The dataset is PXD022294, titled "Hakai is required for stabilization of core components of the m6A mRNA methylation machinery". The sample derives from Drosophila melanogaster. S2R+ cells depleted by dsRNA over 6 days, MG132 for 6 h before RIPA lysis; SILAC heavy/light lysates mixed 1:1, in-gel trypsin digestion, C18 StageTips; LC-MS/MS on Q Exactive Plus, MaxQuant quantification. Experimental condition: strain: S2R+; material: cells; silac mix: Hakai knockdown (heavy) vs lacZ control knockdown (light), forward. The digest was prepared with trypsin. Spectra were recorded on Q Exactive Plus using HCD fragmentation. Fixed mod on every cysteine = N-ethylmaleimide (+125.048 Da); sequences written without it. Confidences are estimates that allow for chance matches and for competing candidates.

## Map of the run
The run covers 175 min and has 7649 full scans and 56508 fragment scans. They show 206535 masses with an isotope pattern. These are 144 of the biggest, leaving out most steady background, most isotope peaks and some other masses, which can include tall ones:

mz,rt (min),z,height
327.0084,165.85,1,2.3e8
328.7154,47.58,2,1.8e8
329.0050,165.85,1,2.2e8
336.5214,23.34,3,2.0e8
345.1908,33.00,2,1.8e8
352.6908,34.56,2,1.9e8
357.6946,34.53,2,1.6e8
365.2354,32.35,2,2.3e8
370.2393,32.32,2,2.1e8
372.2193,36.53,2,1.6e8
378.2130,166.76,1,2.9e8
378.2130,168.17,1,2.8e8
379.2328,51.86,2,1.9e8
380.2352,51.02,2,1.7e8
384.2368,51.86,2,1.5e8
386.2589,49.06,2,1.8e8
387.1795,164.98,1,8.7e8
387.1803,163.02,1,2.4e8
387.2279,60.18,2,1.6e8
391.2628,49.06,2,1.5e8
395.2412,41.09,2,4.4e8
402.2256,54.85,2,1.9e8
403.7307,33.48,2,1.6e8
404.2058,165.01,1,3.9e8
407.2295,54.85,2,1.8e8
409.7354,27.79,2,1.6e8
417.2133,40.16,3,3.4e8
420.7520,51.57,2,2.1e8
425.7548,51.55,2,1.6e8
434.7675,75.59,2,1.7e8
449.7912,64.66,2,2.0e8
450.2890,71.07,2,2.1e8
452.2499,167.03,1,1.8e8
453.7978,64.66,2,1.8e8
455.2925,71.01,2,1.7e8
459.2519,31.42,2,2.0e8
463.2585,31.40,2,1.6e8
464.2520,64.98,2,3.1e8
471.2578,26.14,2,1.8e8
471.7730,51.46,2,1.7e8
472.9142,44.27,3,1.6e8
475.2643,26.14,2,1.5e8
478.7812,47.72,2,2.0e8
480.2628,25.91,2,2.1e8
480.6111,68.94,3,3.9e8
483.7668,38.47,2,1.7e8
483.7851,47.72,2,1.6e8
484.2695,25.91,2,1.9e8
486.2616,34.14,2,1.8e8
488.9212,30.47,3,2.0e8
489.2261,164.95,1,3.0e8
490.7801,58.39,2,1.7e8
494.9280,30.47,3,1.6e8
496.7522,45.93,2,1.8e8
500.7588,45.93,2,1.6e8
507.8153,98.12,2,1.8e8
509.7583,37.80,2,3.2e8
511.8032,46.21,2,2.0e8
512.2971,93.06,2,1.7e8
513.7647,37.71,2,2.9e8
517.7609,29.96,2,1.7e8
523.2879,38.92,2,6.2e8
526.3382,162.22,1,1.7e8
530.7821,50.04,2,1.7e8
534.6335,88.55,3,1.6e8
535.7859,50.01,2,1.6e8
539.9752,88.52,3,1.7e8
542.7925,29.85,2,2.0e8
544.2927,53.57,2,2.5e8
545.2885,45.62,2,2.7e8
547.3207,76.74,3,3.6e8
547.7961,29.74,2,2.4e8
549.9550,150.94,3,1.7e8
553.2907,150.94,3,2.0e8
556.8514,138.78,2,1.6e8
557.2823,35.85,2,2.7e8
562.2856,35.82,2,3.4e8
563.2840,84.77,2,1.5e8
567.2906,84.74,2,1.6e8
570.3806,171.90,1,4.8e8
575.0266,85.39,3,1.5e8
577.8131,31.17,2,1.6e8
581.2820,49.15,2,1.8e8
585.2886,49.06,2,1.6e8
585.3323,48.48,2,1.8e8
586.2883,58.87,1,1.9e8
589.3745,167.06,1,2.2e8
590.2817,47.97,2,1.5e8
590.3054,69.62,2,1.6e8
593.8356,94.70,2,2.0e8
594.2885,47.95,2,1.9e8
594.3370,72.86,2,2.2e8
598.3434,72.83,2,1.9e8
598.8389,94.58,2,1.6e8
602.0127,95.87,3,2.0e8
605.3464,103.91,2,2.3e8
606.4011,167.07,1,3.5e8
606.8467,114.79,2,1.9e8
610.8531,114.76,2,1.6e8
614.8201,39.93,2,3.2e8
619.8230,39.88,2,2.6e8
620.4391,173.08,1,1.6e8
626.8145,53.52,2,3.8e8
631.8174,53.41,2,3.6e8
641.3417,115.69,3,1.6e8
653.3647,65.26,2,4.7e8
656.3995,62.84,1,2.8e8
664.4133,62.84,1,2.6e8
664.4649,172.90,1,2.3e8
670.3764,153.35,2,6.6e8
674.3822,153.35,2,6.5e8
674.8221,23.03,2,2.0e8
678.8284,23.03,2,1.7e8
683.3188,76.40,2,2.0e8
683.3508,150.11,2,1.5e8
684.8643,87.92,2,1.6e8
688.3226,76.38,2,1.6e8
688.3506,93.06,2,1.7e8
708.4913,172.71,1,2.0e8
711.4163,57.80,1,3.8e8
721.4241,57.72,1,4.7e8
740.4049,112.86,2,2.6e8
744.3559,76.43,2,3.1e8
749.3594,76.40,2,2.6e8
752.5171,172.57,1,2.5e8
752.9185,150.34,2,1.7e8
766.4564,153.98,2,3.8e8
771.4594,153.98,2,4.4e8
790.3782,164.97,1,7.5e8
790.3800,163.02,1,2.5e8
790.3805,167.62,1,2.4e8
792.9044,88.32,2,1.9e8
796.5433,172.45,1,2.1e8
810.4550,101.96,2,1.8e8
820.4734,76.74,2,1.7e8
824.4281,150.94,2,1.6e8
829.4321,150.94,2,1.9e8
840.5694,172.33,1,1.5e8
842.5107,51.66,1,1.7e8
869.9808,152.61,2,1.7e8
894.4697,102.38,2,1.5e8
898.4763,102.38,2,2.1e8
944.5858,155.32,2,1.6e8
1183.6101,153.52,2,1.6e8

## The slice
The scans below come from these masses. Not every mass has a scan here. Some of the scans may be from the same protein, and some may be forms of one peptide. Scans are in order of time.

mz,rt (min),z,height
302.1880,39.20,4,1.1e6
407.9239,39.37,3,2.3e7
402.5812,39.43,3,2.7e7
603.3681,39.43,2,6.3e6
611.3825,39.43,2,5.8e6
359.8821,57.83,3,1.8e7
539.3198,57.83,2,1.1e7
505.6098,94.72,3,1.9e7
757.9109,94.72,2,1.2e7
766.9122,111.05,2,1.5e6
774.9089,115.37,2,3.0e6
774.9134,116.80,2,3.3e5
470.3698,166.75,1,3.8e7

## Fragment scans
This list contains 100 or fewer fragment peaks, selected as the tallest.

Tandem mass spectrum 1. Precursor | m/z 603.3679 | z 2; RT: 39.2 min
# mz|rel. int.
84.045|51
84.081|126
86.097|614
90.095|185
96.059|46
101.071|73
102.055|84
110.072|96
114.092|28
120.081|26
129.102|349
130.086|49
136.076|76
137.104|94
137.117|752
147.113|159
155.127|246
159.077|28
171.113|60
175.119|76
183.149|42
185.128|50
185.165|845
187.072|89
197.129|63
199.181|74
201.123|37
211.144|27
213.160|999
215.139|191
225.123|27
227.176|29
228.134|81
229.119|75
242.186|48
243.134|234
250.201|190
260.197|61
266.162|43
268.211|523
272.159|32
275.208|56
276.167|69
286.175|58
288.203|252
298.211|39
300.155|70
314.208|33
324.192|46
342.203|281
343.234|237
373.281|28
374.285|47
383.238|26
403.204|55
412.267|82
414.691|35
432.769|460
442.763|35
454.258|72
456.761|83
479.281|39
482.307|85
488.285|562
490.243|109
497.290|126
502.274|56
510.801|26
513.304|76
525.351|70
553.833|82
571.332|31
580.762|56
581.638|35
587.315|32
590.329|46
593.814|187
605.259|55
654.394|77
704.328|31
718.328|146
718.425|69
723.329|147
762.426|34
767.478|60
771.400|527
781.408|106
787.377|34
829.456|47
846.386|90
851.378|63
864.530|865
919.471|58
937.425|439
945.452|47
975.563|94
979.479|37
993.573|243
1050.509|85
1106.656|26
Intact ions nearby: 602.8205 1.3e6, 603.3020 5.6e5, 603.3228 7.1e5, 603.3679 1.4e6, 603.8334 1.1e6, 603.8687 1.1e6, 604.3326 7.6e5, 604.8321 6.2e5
Peptide candidates:
1) VLEPIEIHKK 99%
From: Eukaryotic translation initiation factor 3 subunit L (eIF3l, Q9VTU4)
Interpreted peaks: {"y1": 147.113, "y2": 275.208, "y3": 412.267, "y4": 525.351, "y5": 654.394, "y6": 767.478, "y7": 864.530, "y7²⁺": 432.769, "y8": 993.573, "y8²⁺": 497.290, "y9": 1106.656, "y9²⁺": 553.833, "b2": 213.160, "b3": 342.203, "y1-H2O": 129.102, "y1-NH3": 130.086, "y8-H2O": 975.563, "y8-H2O²⁺": 488.285, "b3-H2O": 324.192, "a2": 185.165, "a3": 314.208, "internal PI-CO": 183.149, "internal PI": 211.144, "internal LE-CO": 215.139, "internal LE-H2O": 225.123, "internal LE": 243.134, "internal HK": 266.162, "internal PIEIH": 590.329, "internal PIEIHK": 718.425, "imm(E-H2O)": 84.045, "imm(K-NH3)": 84.081, "imm(L/I)": 86.097, "imm(E)": 102.055, "imm(H)": 110.072}

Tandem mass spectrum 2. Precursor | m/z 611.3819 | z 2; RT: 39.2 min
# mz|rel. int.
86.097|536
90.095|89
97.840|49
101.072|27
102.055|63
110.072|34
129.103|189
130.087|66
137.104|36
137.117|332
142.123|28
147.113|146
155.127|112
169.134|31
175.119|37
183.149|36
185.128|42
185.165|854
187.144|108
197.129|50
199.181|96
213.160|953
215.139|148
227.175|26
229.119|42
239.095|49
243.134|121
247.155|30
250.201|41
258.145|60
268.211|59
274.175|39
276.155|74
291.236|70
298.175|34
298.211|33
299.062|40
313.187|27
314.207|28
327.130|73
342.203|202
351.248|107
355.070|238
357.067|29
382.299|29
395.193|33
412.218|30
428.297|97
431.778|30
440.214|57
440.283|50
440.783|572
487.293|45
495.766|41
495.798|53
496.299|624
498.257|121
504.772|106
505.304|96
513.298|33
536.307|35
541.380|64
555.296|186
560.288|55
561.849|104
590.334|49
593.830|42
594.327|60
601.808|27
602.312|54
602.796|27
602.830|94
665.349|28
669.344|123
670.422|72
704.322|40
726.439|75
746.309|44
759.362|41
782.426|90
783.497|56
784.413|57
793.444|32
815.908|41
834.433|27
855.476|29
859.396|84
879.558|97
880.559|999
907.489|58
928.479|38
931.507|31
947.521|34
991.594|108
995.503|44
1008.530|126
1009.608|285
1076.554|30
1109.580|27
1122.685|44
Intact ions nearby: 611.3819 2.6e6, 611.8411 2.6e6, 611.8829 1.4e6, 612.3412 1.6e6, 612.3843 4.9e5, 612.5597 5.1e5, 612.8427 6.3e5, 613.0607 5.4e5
Relative to scan 1, this peptide measures about 16.03 Da heavier. Shared peaks include that scan's b2 and b3. Shifted by that mass: scan 1's y2 to 291.236, y3 to 428.297, y4 to 541.380, y5 to 670.422, y7 to 880.559.
Peptide candidates:
1) VLEPIEIHK[Label:13C(6)15N(2)]K[Label:13C(6)15N(2)] 99%
From: Eukaryotic translation initiation factor 3 subunit L (eIF3l, Q9VTU4)
Interpreted peaks: {"y1": 155.127, "y2": 291.236, "y3": 428.297, "y4": 541.380, "y5": 670.422, "y7": 880.559, "y7²⁺": 440.783, "y8": 1009.608, "y8²⁺": 505.304, "y9": 1122.685, "y9²⁺": 561.849, "b2": 213.160, "b3": 342.203, "y1-H2O": 137.117, "y7-H2O²⁺": 431.778, "y8-H2O": 991.594, "y8-H2O²⁺": 496.299, "a2": 185.165, "a3": 314.207, "internal LE-CO": 215.139, "internal LE": 243.134, "internal HK[Label:13C(6)15N(2)]": 274.175, "internal PIEIH": 590.334, "internal PIEIHK[Label:13C(6)15N(2)]": 726.439, "imm(L/I)": 86.097, "imm(E)": 102.055, "imm(H)": 110.072}

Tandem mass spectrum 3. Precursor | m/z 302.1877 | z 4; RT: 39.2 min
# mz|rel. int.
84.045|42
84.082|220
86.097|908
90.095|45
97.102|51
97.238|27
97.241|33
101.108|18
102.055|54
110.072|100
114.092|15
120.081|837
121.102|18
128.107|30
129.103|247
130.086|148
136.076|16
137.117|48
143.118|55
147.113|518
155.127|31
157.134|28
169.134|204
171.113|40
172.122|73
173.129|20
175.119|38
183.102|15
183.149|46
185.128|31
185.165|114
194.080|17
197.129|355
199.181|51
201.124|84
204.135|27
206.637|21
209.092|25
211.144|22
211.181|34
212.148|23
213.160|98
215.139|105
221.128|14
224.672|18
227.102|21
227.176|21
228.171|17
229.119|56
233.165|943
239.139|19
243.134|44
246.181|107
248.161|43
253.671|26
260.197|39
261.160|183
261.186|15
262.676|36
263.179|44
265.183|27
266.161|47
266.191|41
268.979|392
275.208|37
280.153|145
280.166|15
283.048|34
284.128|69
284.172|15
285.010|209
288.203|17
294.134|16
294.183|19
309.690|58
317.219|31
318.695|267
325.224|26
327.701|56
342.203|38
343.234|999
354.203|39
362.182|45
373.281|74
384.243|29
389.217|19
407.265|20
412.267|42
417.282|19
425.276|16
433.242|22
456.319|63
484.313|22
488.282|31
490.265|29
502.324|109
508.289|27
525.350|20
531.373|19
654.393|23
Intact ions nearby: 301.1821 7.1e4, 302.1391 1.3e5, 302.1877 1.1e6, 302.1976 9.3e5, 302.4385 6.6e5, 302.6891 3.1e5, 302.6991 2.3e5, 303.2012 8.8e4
Same neutral mass as scan 1, at another charge and at about the same time. The peaks in common include that scan's b2, b3, y1, y2, y3, y4 and y5.
Peptide candidates:
1) VLEPIEIHKK 99%
From: Eukaryotic translation initiation factor 3 subunit L (eIF3l, Q9VTU4)
Interpreted peaks: {"y1": 147.113, "y2": 275.208, "y3": 412.267, "y3²⁺": 206.637, "y4": 525.350, "y4²⁺": 263.179, "y5": 654.393, "y5²⁺": 327.701, "y6²⁺": 384.243, "b2": 213.160, "b3": 342.203, "y1-H2O": 129.103, "y1-NH3": 130.086, "y5-H2O²⁺": 318.695, "y8-H2O²⁺": 488.282, "a2": 185.165, "internal EIHK": 508.289, "imm(E-H2O)": 84.045, "imm(K-NH3)": 84.082, "imm(L/I)": 86.097, "imm(K)": 101.108, "imm(E)": 102.055, "imm(H)": 110.072}

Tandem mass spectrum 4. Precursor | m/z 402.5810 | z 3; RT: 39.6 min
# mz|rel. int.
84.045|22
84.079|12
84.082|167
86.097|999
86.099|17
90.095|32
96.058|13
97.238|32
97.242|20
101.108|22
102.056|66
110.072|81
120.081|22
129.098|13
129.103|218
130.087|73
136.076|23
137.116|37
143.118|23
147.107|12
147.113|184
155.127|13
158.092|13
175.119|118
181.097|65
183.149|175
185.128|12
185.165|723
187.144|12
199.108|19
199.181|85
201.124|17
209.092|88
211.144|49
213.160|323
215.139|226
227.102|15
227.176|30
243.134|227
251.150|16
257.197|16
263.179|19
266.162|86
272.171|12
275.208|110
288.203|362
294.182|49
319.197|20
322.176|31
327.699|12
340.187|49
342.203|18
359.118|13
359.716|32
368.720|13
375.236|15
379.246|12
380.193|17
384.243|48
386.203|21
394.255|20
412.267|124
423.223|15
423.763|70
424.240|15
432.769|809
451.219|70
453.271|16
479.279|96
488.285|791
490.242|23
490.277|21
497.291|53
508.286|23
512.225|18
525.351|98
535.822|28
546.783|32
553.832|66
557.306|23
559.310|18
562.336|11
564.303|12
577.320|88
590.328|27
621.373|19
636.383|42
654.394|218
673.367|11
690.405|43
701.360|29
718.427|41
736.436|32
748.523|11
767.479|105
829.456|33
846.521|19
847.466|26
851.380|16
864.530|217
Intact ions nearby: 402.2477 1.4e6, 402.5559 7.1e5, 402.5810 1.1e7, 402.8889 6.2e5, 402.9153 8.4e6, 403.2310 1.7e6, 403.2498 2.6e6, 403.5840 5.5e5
Same neutral mass as scan 1, in a different charge state and at about the same time. The peaks in common include that scan's y3, y4, y5, y6, y7, y7²⁺, y8²⁺ and y9²⁺.
Peptide candidates:
1) VLEPIEIHKK 99%
From: Eukaryotic translation initiation factor 3 subunit L (eIF3l, Q9VTU4)
Interpreted peaks: {"y1": 147.113, "y2": 275.208, "y3": 412.267, "y4": 525.351, "y4²⁺": 263.179, "y5": 654.394, "y5²⁺": 327.699, "y6": 767.479, "y6²⁺": 384.243, "y7": 864.530, "y7²⁺": 432.769, "y8²⁺": 497.291, "y9²⁺": 553.832, "b2": 213.160, "b3": 342.203, "y1-H2O": 129.103, "y1-NH3": 130.087, "y2-H2O": 257.197, "y3-H2O": 394.255, "y5-H2O": 636.383, "y6-H2O²⁺": 375.236, "y7-H2O": 846.521, "y7-H2O²⁺": 423.763, "y8-H2O²⁺": 488.285, "a2": 185.165, "internal PI-CO": 183.149, "internal EP-CO": 199.108, "internal EP-H2O": 209.092, "internal PI": 211.144, "internal LE-CO": 215.139, "internal EP": 227.102, "internal LE": 243.134, "internal IH": 251.150, "internal HK": 266.162, "internal LEP-H2O": 322.176, "internal LEP": 340.187, "internal IHK": 379.246, "internal EIH": 380.193, "internal LEPI": 453.271, "internal EIHK": 508.286, "internal PIEIH": 590.328, "internal PIEIHK": 718.427, "imm(E-H2O)": 84.045, "imm(K-NH3)": 84.082, "imm(L/I)": 86.097, "imm(K)": 101.108, "imm(E)": 102.056, "imm(H)": 110.072}

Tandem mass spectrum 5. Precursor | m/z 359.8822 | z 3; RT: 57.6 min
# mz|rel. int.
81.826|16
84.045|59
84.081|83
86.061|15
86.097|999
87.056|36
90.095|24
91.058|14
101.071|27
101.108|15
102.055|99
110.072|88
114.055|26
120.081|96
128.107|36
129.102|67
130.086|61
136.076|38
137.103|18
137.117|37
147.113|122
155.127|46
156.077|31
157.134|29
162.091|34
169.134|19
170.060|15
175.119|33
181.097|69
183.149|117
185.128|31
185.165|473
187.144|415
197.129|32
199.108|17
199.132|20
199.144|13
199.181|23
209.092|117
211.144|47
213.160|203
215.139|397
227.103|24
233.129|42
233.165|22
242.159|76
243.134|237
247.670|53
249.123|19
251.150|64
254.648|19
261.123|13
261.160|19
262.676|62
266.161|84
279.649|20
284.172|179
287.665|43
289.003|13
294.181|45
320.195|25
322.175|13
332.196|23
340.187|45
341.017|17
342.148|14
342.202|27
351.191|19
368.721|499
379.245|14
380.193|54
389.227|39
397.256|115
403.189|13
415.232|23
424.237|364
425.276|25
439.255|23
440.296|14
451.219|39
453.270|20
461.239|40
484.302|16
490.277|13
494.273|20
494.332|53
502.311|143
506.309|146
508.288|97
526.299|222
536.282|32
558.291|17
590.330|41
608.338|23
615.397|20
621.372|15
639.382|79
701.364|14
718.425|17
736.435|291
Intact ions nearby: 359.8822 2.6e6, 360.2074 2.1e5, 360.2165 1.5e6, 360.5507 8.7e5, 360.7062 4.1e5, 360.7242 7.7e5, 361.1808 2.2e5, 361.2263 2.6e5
Against scan 4, this peptide measures about 128.10 Da lighter. Recurring here: that scan's b2, b3 and y1. Moved by the same mass, divided by the ion's charge: that scan's y3 to 284.172 (y2 here), y4 to 397.256 (y3 here), y4²⁺ to 199.132 (y3²⁺ here), y5 to 526.299 (y4 here), y6 to 639.382 (y5 here).
Peptide candidates:
1) VLEPIEIHK 99%
From: Eukaryotic translation initiation factor 3 subunit L (eIF3l, Q9VTU4)
Interpreted peaks: {"y1": 147.113, "y2": 284.172, "y3": 397.256, "y3²⁺": 199.132, "y4": 526.299, "y5": 639.382, "y5²⁺": 320.195, "y6": 736.435, "y6²⁺": 368.721, "b2": 213.160, "b3": 342.202, "b4": 439.255, "y1-H2O": 129.102, "y1-NH3": 130.086, "y2-H2O": 266.161, "y3-H2O": 379.245, "y4-H2O": 508.288, "y4-H2O²⁺": 254.648, "y5-H2O": 621.372, "y6-H2O": 718.425, "y7-H2O²⁺": 424.237, "a2": 185.165, "internal PI-CO": 183.149, "internal EP-CO": 199.108, "internal EP-H2O": 209.092, "internal PI": 211.144, "internal LE-CO": 215.139, "internal EP": 227.103, "internal LE": 243.134, "internal IH": 251.150, "internal LEP-H2O": 322.175, "internal LEP": 340.187, "internal EIH": 380.193, "internal LEPI": 453.270, "internal PIEIH": 590.330, "imm(E-H2O)": 84.045, "imm(K-NH3)": 84.081, "imm(L/I)": 86.097, "imm(K)": 101.108, "imm(E)": 102.055, "imm(H)": 110.072}

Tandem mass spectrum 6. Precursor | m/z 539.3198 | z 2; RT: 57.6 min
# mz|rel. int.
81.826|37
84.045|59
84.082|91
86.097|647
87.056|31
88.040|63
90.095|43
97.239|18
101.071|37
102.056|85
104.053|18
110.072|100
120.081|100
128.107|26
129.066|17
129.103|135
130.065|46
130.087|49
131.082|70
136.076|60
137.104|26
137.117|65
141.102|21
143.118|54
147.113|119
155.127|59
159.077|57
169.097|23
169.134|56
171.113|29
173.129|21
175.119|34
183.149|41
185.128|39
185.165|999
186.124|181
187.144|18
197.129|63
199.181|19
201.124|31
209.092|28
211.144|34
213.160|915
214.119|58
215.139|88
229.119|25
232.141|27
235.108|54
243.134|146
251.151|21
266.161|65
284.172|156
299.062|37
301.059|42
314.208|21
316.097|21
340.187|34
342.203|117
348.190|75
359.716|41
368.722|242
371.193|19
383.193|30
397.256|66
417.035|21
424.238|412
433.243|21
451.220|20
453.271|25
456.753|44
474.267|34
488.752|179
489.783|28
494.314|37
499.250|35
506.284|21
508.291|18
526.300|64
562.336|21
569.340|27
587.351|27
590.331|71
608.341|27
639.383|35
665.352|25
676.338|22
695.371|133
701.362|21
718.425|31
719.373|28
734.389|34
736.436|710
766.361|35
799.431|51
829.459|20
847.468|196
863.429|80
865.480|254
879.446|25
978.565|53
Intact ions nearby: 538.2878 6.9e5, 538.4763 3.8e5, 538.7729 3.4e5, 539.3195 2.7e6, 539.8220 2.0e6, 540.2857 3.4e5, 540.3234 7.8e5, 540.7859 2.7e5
Same neutral mass as scan 5, in a different charge state and at about the same time. Recurring here: scan 5's b3, y1, y2, y3, y4, y5, y6 and y6²⁺.
Peptide candidates:
1) VLEPIEIHK 99%
From: Eukaryotic translation initiation factor 3 subunit L (eIF3l, Q9VTU4)
Interpreted peaks: {"y1": 147.113, "y2": 284.172, "y3": 397.256, "y4": 526.300, "y5": 639.383, "y6": 736.436, "y6²⁺": 368.722, "y7": 865.480, "y7²⁺": 433.243, "y8": 978.565, "y8²⁺": 489.783, "b2": 213.160, "b3": 342.203, "y1-H2O": 129.103, "y1-NH3": 130.087, "y2-H2O": 266.161, "y4-H2O": 508.291, "y6-H2O": 718.425, "y6-H2O²⁺": 359.716, "y7-H2O": 847.468, "y7-H2O²⁺": 424.238, "a2": 185.165, "a3": 314.208, "internal PI-CO": 183.149, "internal PI": 211.144, "internal LE-CO": 215.139, "internal LE": 243.134, "internal IH": 251.151, "internal LEP": 340.187, "internal LEPI": 453.271, "internal PIEIH": 590.331, "imm(E-H2O)": 84.045, "imm(K-NH3)": 84.082, "imm(L/I)": 86.097, "imm(E)": 102.056, "imm(H)": 110.072}

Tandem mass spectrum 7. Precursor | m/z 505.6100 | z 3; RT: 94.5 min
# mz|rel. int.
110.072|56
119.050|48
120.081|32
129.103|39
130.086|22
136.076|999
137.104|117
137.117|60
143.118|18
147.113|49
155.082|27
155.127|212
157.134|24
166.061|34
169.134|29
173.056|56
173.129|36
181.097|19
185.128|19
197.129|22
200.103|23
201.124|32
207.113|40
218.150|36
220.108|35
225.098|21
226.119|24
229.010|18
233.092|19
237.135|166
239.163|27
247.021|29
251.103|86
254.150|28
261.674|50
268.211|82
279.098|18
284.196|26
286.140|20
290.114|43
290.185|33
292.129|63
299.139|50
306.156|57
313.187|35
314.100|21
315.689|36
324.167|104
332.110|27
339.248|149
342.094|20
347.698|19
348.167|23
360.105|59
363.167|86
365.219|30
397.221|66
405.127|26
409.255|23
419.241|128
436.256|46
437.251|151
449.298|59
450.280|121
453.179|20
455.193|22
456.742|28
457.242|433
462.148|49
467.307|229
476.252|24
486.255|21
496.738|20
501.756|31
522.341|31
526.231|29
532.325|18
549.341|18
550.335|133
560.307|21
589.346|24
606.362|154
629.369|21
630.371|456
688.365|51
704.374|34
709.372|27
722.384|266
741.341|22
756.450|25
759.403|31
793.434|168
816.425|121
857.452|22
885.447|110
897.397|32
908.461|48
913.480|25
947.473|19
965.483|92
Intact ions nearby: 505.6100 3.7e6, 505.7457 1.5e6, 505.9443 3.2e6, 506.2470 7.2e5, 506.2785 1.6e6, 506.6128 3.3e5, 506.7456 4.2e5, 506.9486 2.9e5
Peptide candidates:
1) VHSLLGDYYQAIK[Label:13C(6)15N(2)] 99%
From: Eukaryotic translation initiation factor 3 subunit L (eIF3l, Q9VTU4)
Interpreted peaks: {"y1": 155.127, "y2": 268.211, "y3": 339.248, "y4": 467.307, "y5": 630.371, "y5²⁺": 315.689, "y6": 793.434, "y6²⁺": 397.221, "y7": 908.461, "y8": 965.483, "b2": 237.135, "b3": 324.167, "b4": 437.251, "b5": 550.335, "b7": 722.384, "b8": 885.447, "y1-H2O": 137.117, "y4-H2O": 449.298, "y4-NH3": 450.280, "y8-H2O": 947.473, "b3-H2O": 306.156, "b4-H2O": 419.241, "b5-H2O": 532.325, "b6-H2O": 589.346, "b7-H2O": 704.374, "a4": 409.255, "a5": 522.341, "a8": 857.452, "internal AI-CO": 157.134, "internal GD": 173.056, "internal SL-CO": 173.129, "internal AI": 185.128, "internal QA": 200.103, "internal SL": 201.124, "internal HS": 225.098, "internal DY-CO": 251.103, "internal DY": 279.098, "internal LLG": 284.196, "internal LGD": 286.140, "internal YQ": 292.129, "internal QAI": 313.187, "internal YQA": 363.167, "internal YYQ": 455.193, "internal YQAI": 476.252, "internal YYQA": 526.231, "imm(H)": 110.072, "imm(Y)": 136.076}

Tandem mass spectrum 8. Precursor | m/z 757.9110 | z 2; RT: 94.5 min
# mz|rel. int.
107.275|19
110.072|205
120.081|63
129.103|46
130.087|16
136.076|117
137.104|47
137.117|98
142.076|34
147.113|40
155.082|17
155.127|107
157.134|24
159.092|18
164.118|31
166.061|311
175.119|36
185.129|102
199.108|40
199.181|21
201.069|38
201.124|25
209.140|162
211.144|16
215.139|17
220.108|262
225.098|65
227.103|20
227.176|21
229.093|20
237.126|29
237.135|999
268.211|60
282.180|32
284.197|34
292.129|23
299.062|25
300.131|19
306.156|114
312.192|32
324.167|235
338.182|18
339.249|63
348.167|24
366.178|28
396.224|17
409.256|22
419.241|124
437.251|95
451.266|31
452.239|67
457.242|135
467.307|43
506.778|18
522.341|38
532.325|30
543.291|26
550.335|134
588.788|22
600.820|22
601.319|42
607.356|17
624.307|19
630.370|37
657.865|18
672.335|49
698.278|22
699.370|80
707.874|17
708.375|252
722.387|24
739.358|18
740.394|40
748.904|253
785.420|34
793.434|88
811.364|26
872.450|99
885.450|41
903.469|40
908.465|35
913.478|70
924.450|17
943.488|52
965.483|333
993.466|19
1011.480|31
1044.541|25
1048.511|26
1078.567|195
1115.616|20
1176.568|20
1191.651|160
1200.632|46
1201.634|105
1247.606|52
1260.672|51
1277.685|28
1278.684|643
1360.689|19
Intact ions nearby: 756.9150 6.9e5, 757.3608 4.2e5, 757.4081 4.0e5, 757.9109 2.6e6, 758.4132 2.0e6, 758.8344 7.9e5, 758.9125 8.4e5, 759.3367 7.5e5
Same neutral mass as scan 7, in a different charge state and at about the same time. Recurring here: scan 7's y1, y2, y3, y4, y5, y6, y7 and y8.
Peptide candidates:
1) VHSLLGDYYQAIK[Label:13C(6)15N(2)] 99%
From: Eukaryotic translation initiation factor 3 subunit L (eIF3l, Q9VTU4)
Interpreted peaks: {"y1": 155.127, "y2": 268.211, "y3": 339.249, "y4": 467.307, "y5": 630.370, "y6": 793.434, "y7": 908.465, "y8": 965.483, "y9": 1078.567, "y10": 1191.651, "y11": 1278.684, "y12²⁺": 708.375, "b2": 237.135, "b3": 324.167, "b4": 437.251, "b5": 550.335, "b6": 607.356, "b7": 722.387, "b8": 885.450, "b9": 1048.511, "b10": 1176.568, "b10²⁺": 588.788, "b11": 1247.606, "b11²⁺": 624.307, "b12": 1360.689, "y1-H2O": 137.117, "y11-H2O": 1260.672, "y12-H2O²⁺": 699.370, "b3-H2O": 306.156, "b4-H2O": 419.241, "b5-H2O": 532.325, "b12-NH3²⁺": 672.335, "a2": 209.140, "a4": 409.256, "a5": 522.341, "prec-H2O²⁺": 748.904, "internal AI-CO": 157.134, "internal AI": 185.129, "internal LL-CO": 199.181, "internal SL": 201.124, "internal HS": 225.098, "internal LL": 227.176, "internal LLG": 284.197, "internal YQ": 292.129, "internal HSL": 338.182, "internal HSLL": 451.266, "imm(H)": 110.072, "imm(Y)": 136.076}

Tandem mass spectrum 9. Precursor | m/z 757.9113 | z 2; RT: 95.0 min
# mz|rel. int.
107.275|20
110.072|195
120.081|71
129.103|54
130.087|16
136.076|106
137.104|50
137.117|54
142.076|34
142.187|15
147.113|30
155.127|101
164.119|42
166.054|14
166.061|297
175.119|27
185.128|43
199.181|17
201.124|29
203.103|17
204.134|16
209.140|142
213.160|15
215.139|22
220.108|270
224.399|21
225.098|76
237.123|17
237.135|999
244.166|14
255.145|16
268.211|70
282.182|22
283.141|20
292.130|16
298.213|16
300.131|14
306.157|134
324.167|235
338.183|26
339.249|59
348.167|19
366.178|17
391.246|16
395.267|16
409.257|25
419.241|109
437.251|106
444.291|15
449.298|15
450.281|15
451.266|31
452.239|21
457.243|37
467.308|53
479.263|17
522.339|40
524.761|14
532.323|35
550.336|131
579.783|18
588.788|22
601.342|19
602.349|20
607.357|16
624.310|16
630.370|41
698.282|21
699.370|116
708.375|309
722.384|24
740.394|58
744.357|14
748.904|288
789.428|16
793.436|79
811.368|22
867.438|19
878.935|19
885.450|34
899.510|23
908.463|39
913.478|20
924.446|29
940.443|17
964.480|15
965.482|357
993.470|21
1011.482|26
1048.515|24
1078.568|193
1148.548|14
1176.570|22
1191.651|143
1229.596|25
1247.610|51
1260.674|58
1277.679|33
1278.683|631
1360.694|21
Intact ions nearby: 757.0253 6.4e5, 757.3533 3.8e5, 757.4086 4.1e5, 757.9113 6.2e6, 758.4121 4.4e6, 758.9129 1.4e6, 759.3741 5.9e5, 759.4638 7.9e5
Same neutral mass as scan 7, at another charge and at about the same time. Shared peaks include scan 7's y1, y2, y3, y4, y5, y6, y7 and y8.
Peptide candidates:
1) VHSLLGDYYQAIK[Label:13C(6)15N(2)] 99%
From: Eukaryotic translation initiation factor 3 subunit L (eIF3l, Q9VTU4)
Interpreted peaks: {"y1": 155.127, "y2": 268.211, "y3": 339.249, "y4": 467.308, "y5": 630.370, "y6": 793.436, "y7": 908.463, "y8": 965.482, "y9": 1078.568, "y10": 1191.651, "y11": 1278.683, "y12²⁺": 708.375, "b2": 237.135, "b3": 324.167, "b4": 437.251, "b5": 550.336, "b6": 607.357, "b7": 722.384, "b8": 885.450, "b9": 1048.515, "b9²⁺": 524.761, "b10": 1176.570, "b10²⁺": 588.788, "b11": 1247.610, "b11²⁺": 624.310, "b12": 1360.694, "y1-H2O": 137.117, "y4-H2O": 449.298, "y4-NH3": 450.281, "y11-H2O": 1260.674, "y12-H2O²⁺": 699.370, "b3-H2O": 306.157, "b4-H2O": 419.241, "b5-H2O": 532.323, "b8-H2O": 867.438, "b10-H2O²⁺": 579.783, "b11-H2O": 1229.596, "a2": 209.140, "a4": 409.257, "a5": 522.339, "prec-H2O²⁺": 748.904, "internal AI": 185.128, "internal SL": 201.124, "internal HS": 225.098, "internal YQ": 292.130, "internal HSL": 338.183, "internal HSLL": 451.266, "imm(H)": 110.072, "imm(Y)": 136.076}

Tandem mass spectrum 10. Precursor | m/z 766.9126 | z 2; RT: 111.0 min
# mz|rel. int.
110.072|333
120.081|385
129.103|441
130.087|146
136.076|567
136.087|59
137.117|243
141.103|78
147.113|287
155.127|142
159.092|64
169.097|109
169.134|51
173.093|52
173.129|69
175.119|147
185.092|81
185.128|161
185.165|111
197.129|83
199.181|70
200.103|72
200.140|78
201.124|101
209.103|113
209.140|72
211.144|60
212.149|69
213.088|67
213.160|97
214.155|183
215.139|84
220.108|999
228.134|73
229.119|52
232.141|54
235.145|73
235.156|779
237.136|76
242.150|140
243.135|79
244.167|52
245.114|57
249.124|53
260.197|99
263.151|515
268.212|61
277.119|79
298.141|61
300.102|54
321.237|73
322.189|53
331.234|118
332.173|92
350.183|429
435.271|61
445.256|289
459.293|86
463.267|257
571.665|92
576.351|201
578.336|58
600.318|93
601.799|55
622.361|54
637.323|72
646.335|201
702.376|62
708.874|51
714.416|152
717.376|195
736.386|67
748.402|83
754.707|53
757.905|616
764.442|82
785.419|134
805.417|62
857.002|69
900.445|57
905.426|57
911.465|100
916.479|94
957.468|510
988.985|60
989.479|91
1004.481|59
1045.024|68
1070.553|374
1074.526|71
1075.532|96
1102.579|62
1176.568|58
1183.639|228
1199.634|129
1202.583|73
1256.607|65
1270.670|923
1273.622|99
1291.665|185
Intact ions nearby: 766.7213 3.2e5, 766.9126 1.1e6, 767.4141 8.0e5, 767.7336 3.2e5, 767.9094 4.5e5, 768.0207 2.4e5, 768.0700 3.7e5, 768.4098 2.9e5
Peptide candidates:
1) [Delta:H(2)C(2)]-VHSLLGDYYQAIK 50%
2) anything else 50%
From: Eukaryotic translation initiation factor 3 subunit L (eIF3l, Q9VTU4), if the peptide is right
Interpreted peaks: {"y1": 147.113, "y2": 260.197, "y3": 331.234, "y4": 459.293, "y5": 622.361, "y6": 785.419, "y7": 900.445, "y8": 957.468, "y9": 1070.553, "y10": 1183.639, "y11": 1270.670, "b2": 263.151, "b3": 350.183, "b4": 463.267, "b5": 576.351, "b7": 748.402, "b8": 911.465, "b9": 1074.526, "b10": 1202.583, "b10²⁺": 601.799, "b11": 1273.622, "y1-H2O": 129.103, "y1-NH3": 130.087, "b3-H2O": 332.173, "b4-H2O": 445.256, "b11-NH3": 1256.607, "a2": 235.156, "a3": 322.189, "a4": 435.271, "prec-H2O²⁺": 757.905, "internal SL-CO": 173.129, "internal AI": 185.128, "internal QA": 200.103, "internal SL": 201.124, "imm(H)": 110.072, "imm(Y)": 136.076}

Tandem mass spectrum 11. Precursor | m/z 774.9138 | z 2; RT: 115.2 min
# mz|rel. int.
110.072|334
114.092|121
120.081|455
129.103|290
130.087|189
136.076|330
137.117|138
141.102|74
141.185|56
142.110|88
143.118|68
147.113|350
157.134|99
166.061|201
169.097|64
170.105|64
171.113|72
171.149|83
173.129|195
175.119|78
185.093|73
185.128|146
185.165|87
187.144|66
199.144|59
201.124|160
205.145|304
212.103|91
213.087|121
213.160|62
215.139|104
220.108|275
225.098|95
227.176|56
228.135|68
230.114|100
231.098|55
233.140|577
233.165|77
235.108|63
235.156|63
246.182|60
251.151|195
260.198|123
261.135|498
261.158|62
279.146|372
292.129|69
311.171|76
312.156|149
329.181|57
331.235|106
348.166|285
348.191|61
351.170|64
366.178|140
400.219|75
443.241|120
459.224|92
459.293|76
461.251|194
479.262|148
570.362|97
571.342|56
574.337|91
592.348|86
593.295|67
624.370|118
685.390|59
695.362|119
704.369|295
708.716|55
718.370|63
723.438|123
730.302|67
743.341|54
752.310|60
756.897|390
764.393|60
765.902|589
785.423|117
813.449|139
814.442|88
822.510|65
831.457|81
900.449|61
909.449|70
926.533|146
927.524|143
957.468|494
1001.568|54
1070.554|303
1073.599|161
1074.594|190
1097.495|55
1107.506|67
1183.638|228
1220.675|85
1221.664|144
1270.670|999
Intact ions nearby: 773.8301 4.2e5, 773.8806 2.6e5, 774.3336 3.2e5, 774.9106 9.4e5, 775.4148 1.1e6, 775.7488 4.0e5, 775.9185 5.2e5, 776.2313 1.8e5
Peptide candidates:
1) [Acetyl]-VHSLLGDYYQAIK 90%
From: Eukaryotic translation initiation factor 3 subunit L (eIF3l, Q9VTU4)
Interpreted peaks: {"y1": 147.113, "y2": 260.198, "y3": 331.235, "y4": 459.293, "y6": 785.423, "y7": 900.449, "y8": 957.468, "y9": 1070.554, "y10": 1183.638, "y11": 1270.670, "y12²⁺": 704.369, "b2": 279.146, "b3": 366.178, "b4": 479.262, "b5": 592.348, "b7": 764.393, "y1-H2O": 129.103, "y1-NH3": 130.087, "y12-H2O²⁺": 695.362, "b2-H2O": 261.135, "b3-H2O": 348.166, "b4-H2O": 461.251, "b5-H2O": 574.337, "b8-H2O": 909.449, "a1": 114.092, "a2": 251.151, "prec-H2O²⁺": 765.902, "internal LG-CO": 143.118, "internal AI-CO": 157.134, "internal LG": 171.113, "internal SL-CO": 173.129, "internal AI": 185.128, "internal SL": 201.124, "internal HS": 225.098, "internal LL": 227.176, "internal YQ": 292.129, "imm(H)": 110.072, "imm(Y)": 136.076}

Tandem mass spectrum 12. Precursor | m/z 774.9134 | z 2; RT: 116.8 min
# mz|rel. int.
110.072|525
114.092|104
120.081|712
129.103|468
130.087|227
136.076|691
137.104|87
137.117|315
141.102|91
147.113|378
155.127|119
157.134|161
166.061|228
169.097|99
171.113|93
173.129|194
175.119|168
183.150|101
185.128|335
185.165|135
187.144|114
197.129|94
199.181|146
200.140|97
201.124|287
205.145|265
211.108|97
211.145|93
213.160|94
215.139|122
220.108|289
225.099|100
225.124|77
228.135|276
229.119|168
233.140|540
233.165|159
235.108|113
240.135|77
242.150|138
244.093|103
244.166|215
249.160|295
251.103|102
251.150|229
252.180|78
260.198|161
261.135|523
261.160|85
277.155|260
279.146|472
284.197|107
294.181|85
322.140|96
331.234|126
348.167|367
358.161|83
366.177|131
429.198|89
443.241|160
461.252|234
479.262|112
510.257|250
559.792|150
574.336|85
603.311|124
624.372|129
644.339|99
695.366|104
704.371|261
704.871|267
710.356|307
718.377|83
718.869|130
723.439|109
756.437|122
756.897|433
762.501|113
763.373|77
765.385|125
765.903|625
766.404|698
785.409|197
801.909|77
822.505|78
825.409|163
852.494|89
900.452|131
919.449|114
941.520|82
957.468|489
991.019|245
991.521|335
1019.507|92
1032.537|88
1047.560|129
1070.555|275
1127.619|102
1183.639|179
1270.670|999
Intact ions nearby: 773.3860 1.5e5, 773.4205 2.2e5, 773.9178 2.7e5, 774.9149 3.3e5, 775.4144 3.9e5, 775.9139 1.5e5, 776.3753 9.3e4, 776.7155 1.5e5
The same precursor as scan 11, but 2 min later. Recurring here: that scan's y2, y3, y7, y8, y9, y10, y11 and y12²⁺.
Peptide candidates:
1) [Acetyl]-VHSLLGDYYQAIK 90%
From: Eukaryotic translation initiation factor 3 subunit L (eIF3l, Q9VTU4)
Interpreted peaks: {"y1": 147.113, "y2": 260.198, "y3": 331.234, "y7": 900.452, "y8": 957.468, "y9": 1070.555, "y10": 1183.639, "y11": 1270.670, "y12²⁺": 704.371, "b2": 279.146, "b3": 366.177, "b4": 479.262, "y1-H2O": 129.103, "y1-NH3": 130.087, "y12-H2O²⁺": 695.366, "b2-H2O": 261.135, "b3-H2O": 348.167, "b4-H2O": 461.252, "b5-H2O": 574.336, "a1": 114.092, "a2": 251.150, "prec-H2O²⁺": 765.903, "internal LLG": 284.197, "imm(H)": 110.072, "imm(Y)": 136.076, "y12²⁺ isotope": 704.871, "prec-H2O²⁺ isotope": 766.404}

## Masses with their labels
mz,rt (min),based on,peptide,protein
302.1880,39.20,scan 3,VLEPIEIHKK,eIF3l
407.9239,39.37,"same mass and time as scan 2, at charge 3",VLEPIEIHK[Label:13C(6)15N(2)]K[Label:13C(6)15N(2)],eIF3l
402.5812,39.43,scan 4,VLEPIEIHKK,eIF3l
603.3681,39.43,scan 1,VLEPIEIHKK,eIF3l
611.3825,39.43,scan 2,VLEPIEIHK[Label:13C(6)15N(2)]K[Label:13C(6)15N(2)],eIF3l
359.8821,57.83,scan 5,VLEPIEIHK,eIF3l
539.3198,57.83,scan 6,VLEPIEIHK,eIF3l
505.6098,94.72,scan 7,VHSLLGDYYQAIK[Label:13C(6)15N(2)],eIF3l
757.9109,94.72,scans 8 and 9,VHSLLGDYYQAIK[Label:13C(6)15N(2)],eIF3l
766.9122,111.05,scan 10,[Delta:H(2)C(2)]-VHSLLGDYYQAIK (uncertain),"eIF3l, if the peptide is right"
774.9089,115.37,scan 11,[Acetyl]-VHSLLGDYYQAIK,eIF3l
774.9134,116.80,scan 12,[Acetyl]-VHSLLGDYYQAIK,eIF3l
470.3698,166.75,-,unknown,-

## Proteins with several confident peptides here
- Scans 1, 2, 3, 4, 5, 6, 7, 8, 9, 11 and 12: 3 peptides of Eukaryotic translation initiation factor 3 subunit L (eIF3l, Q9VTU4). These scans cover residues 251-273 of its 539 residues. Scan 10 may belong here too.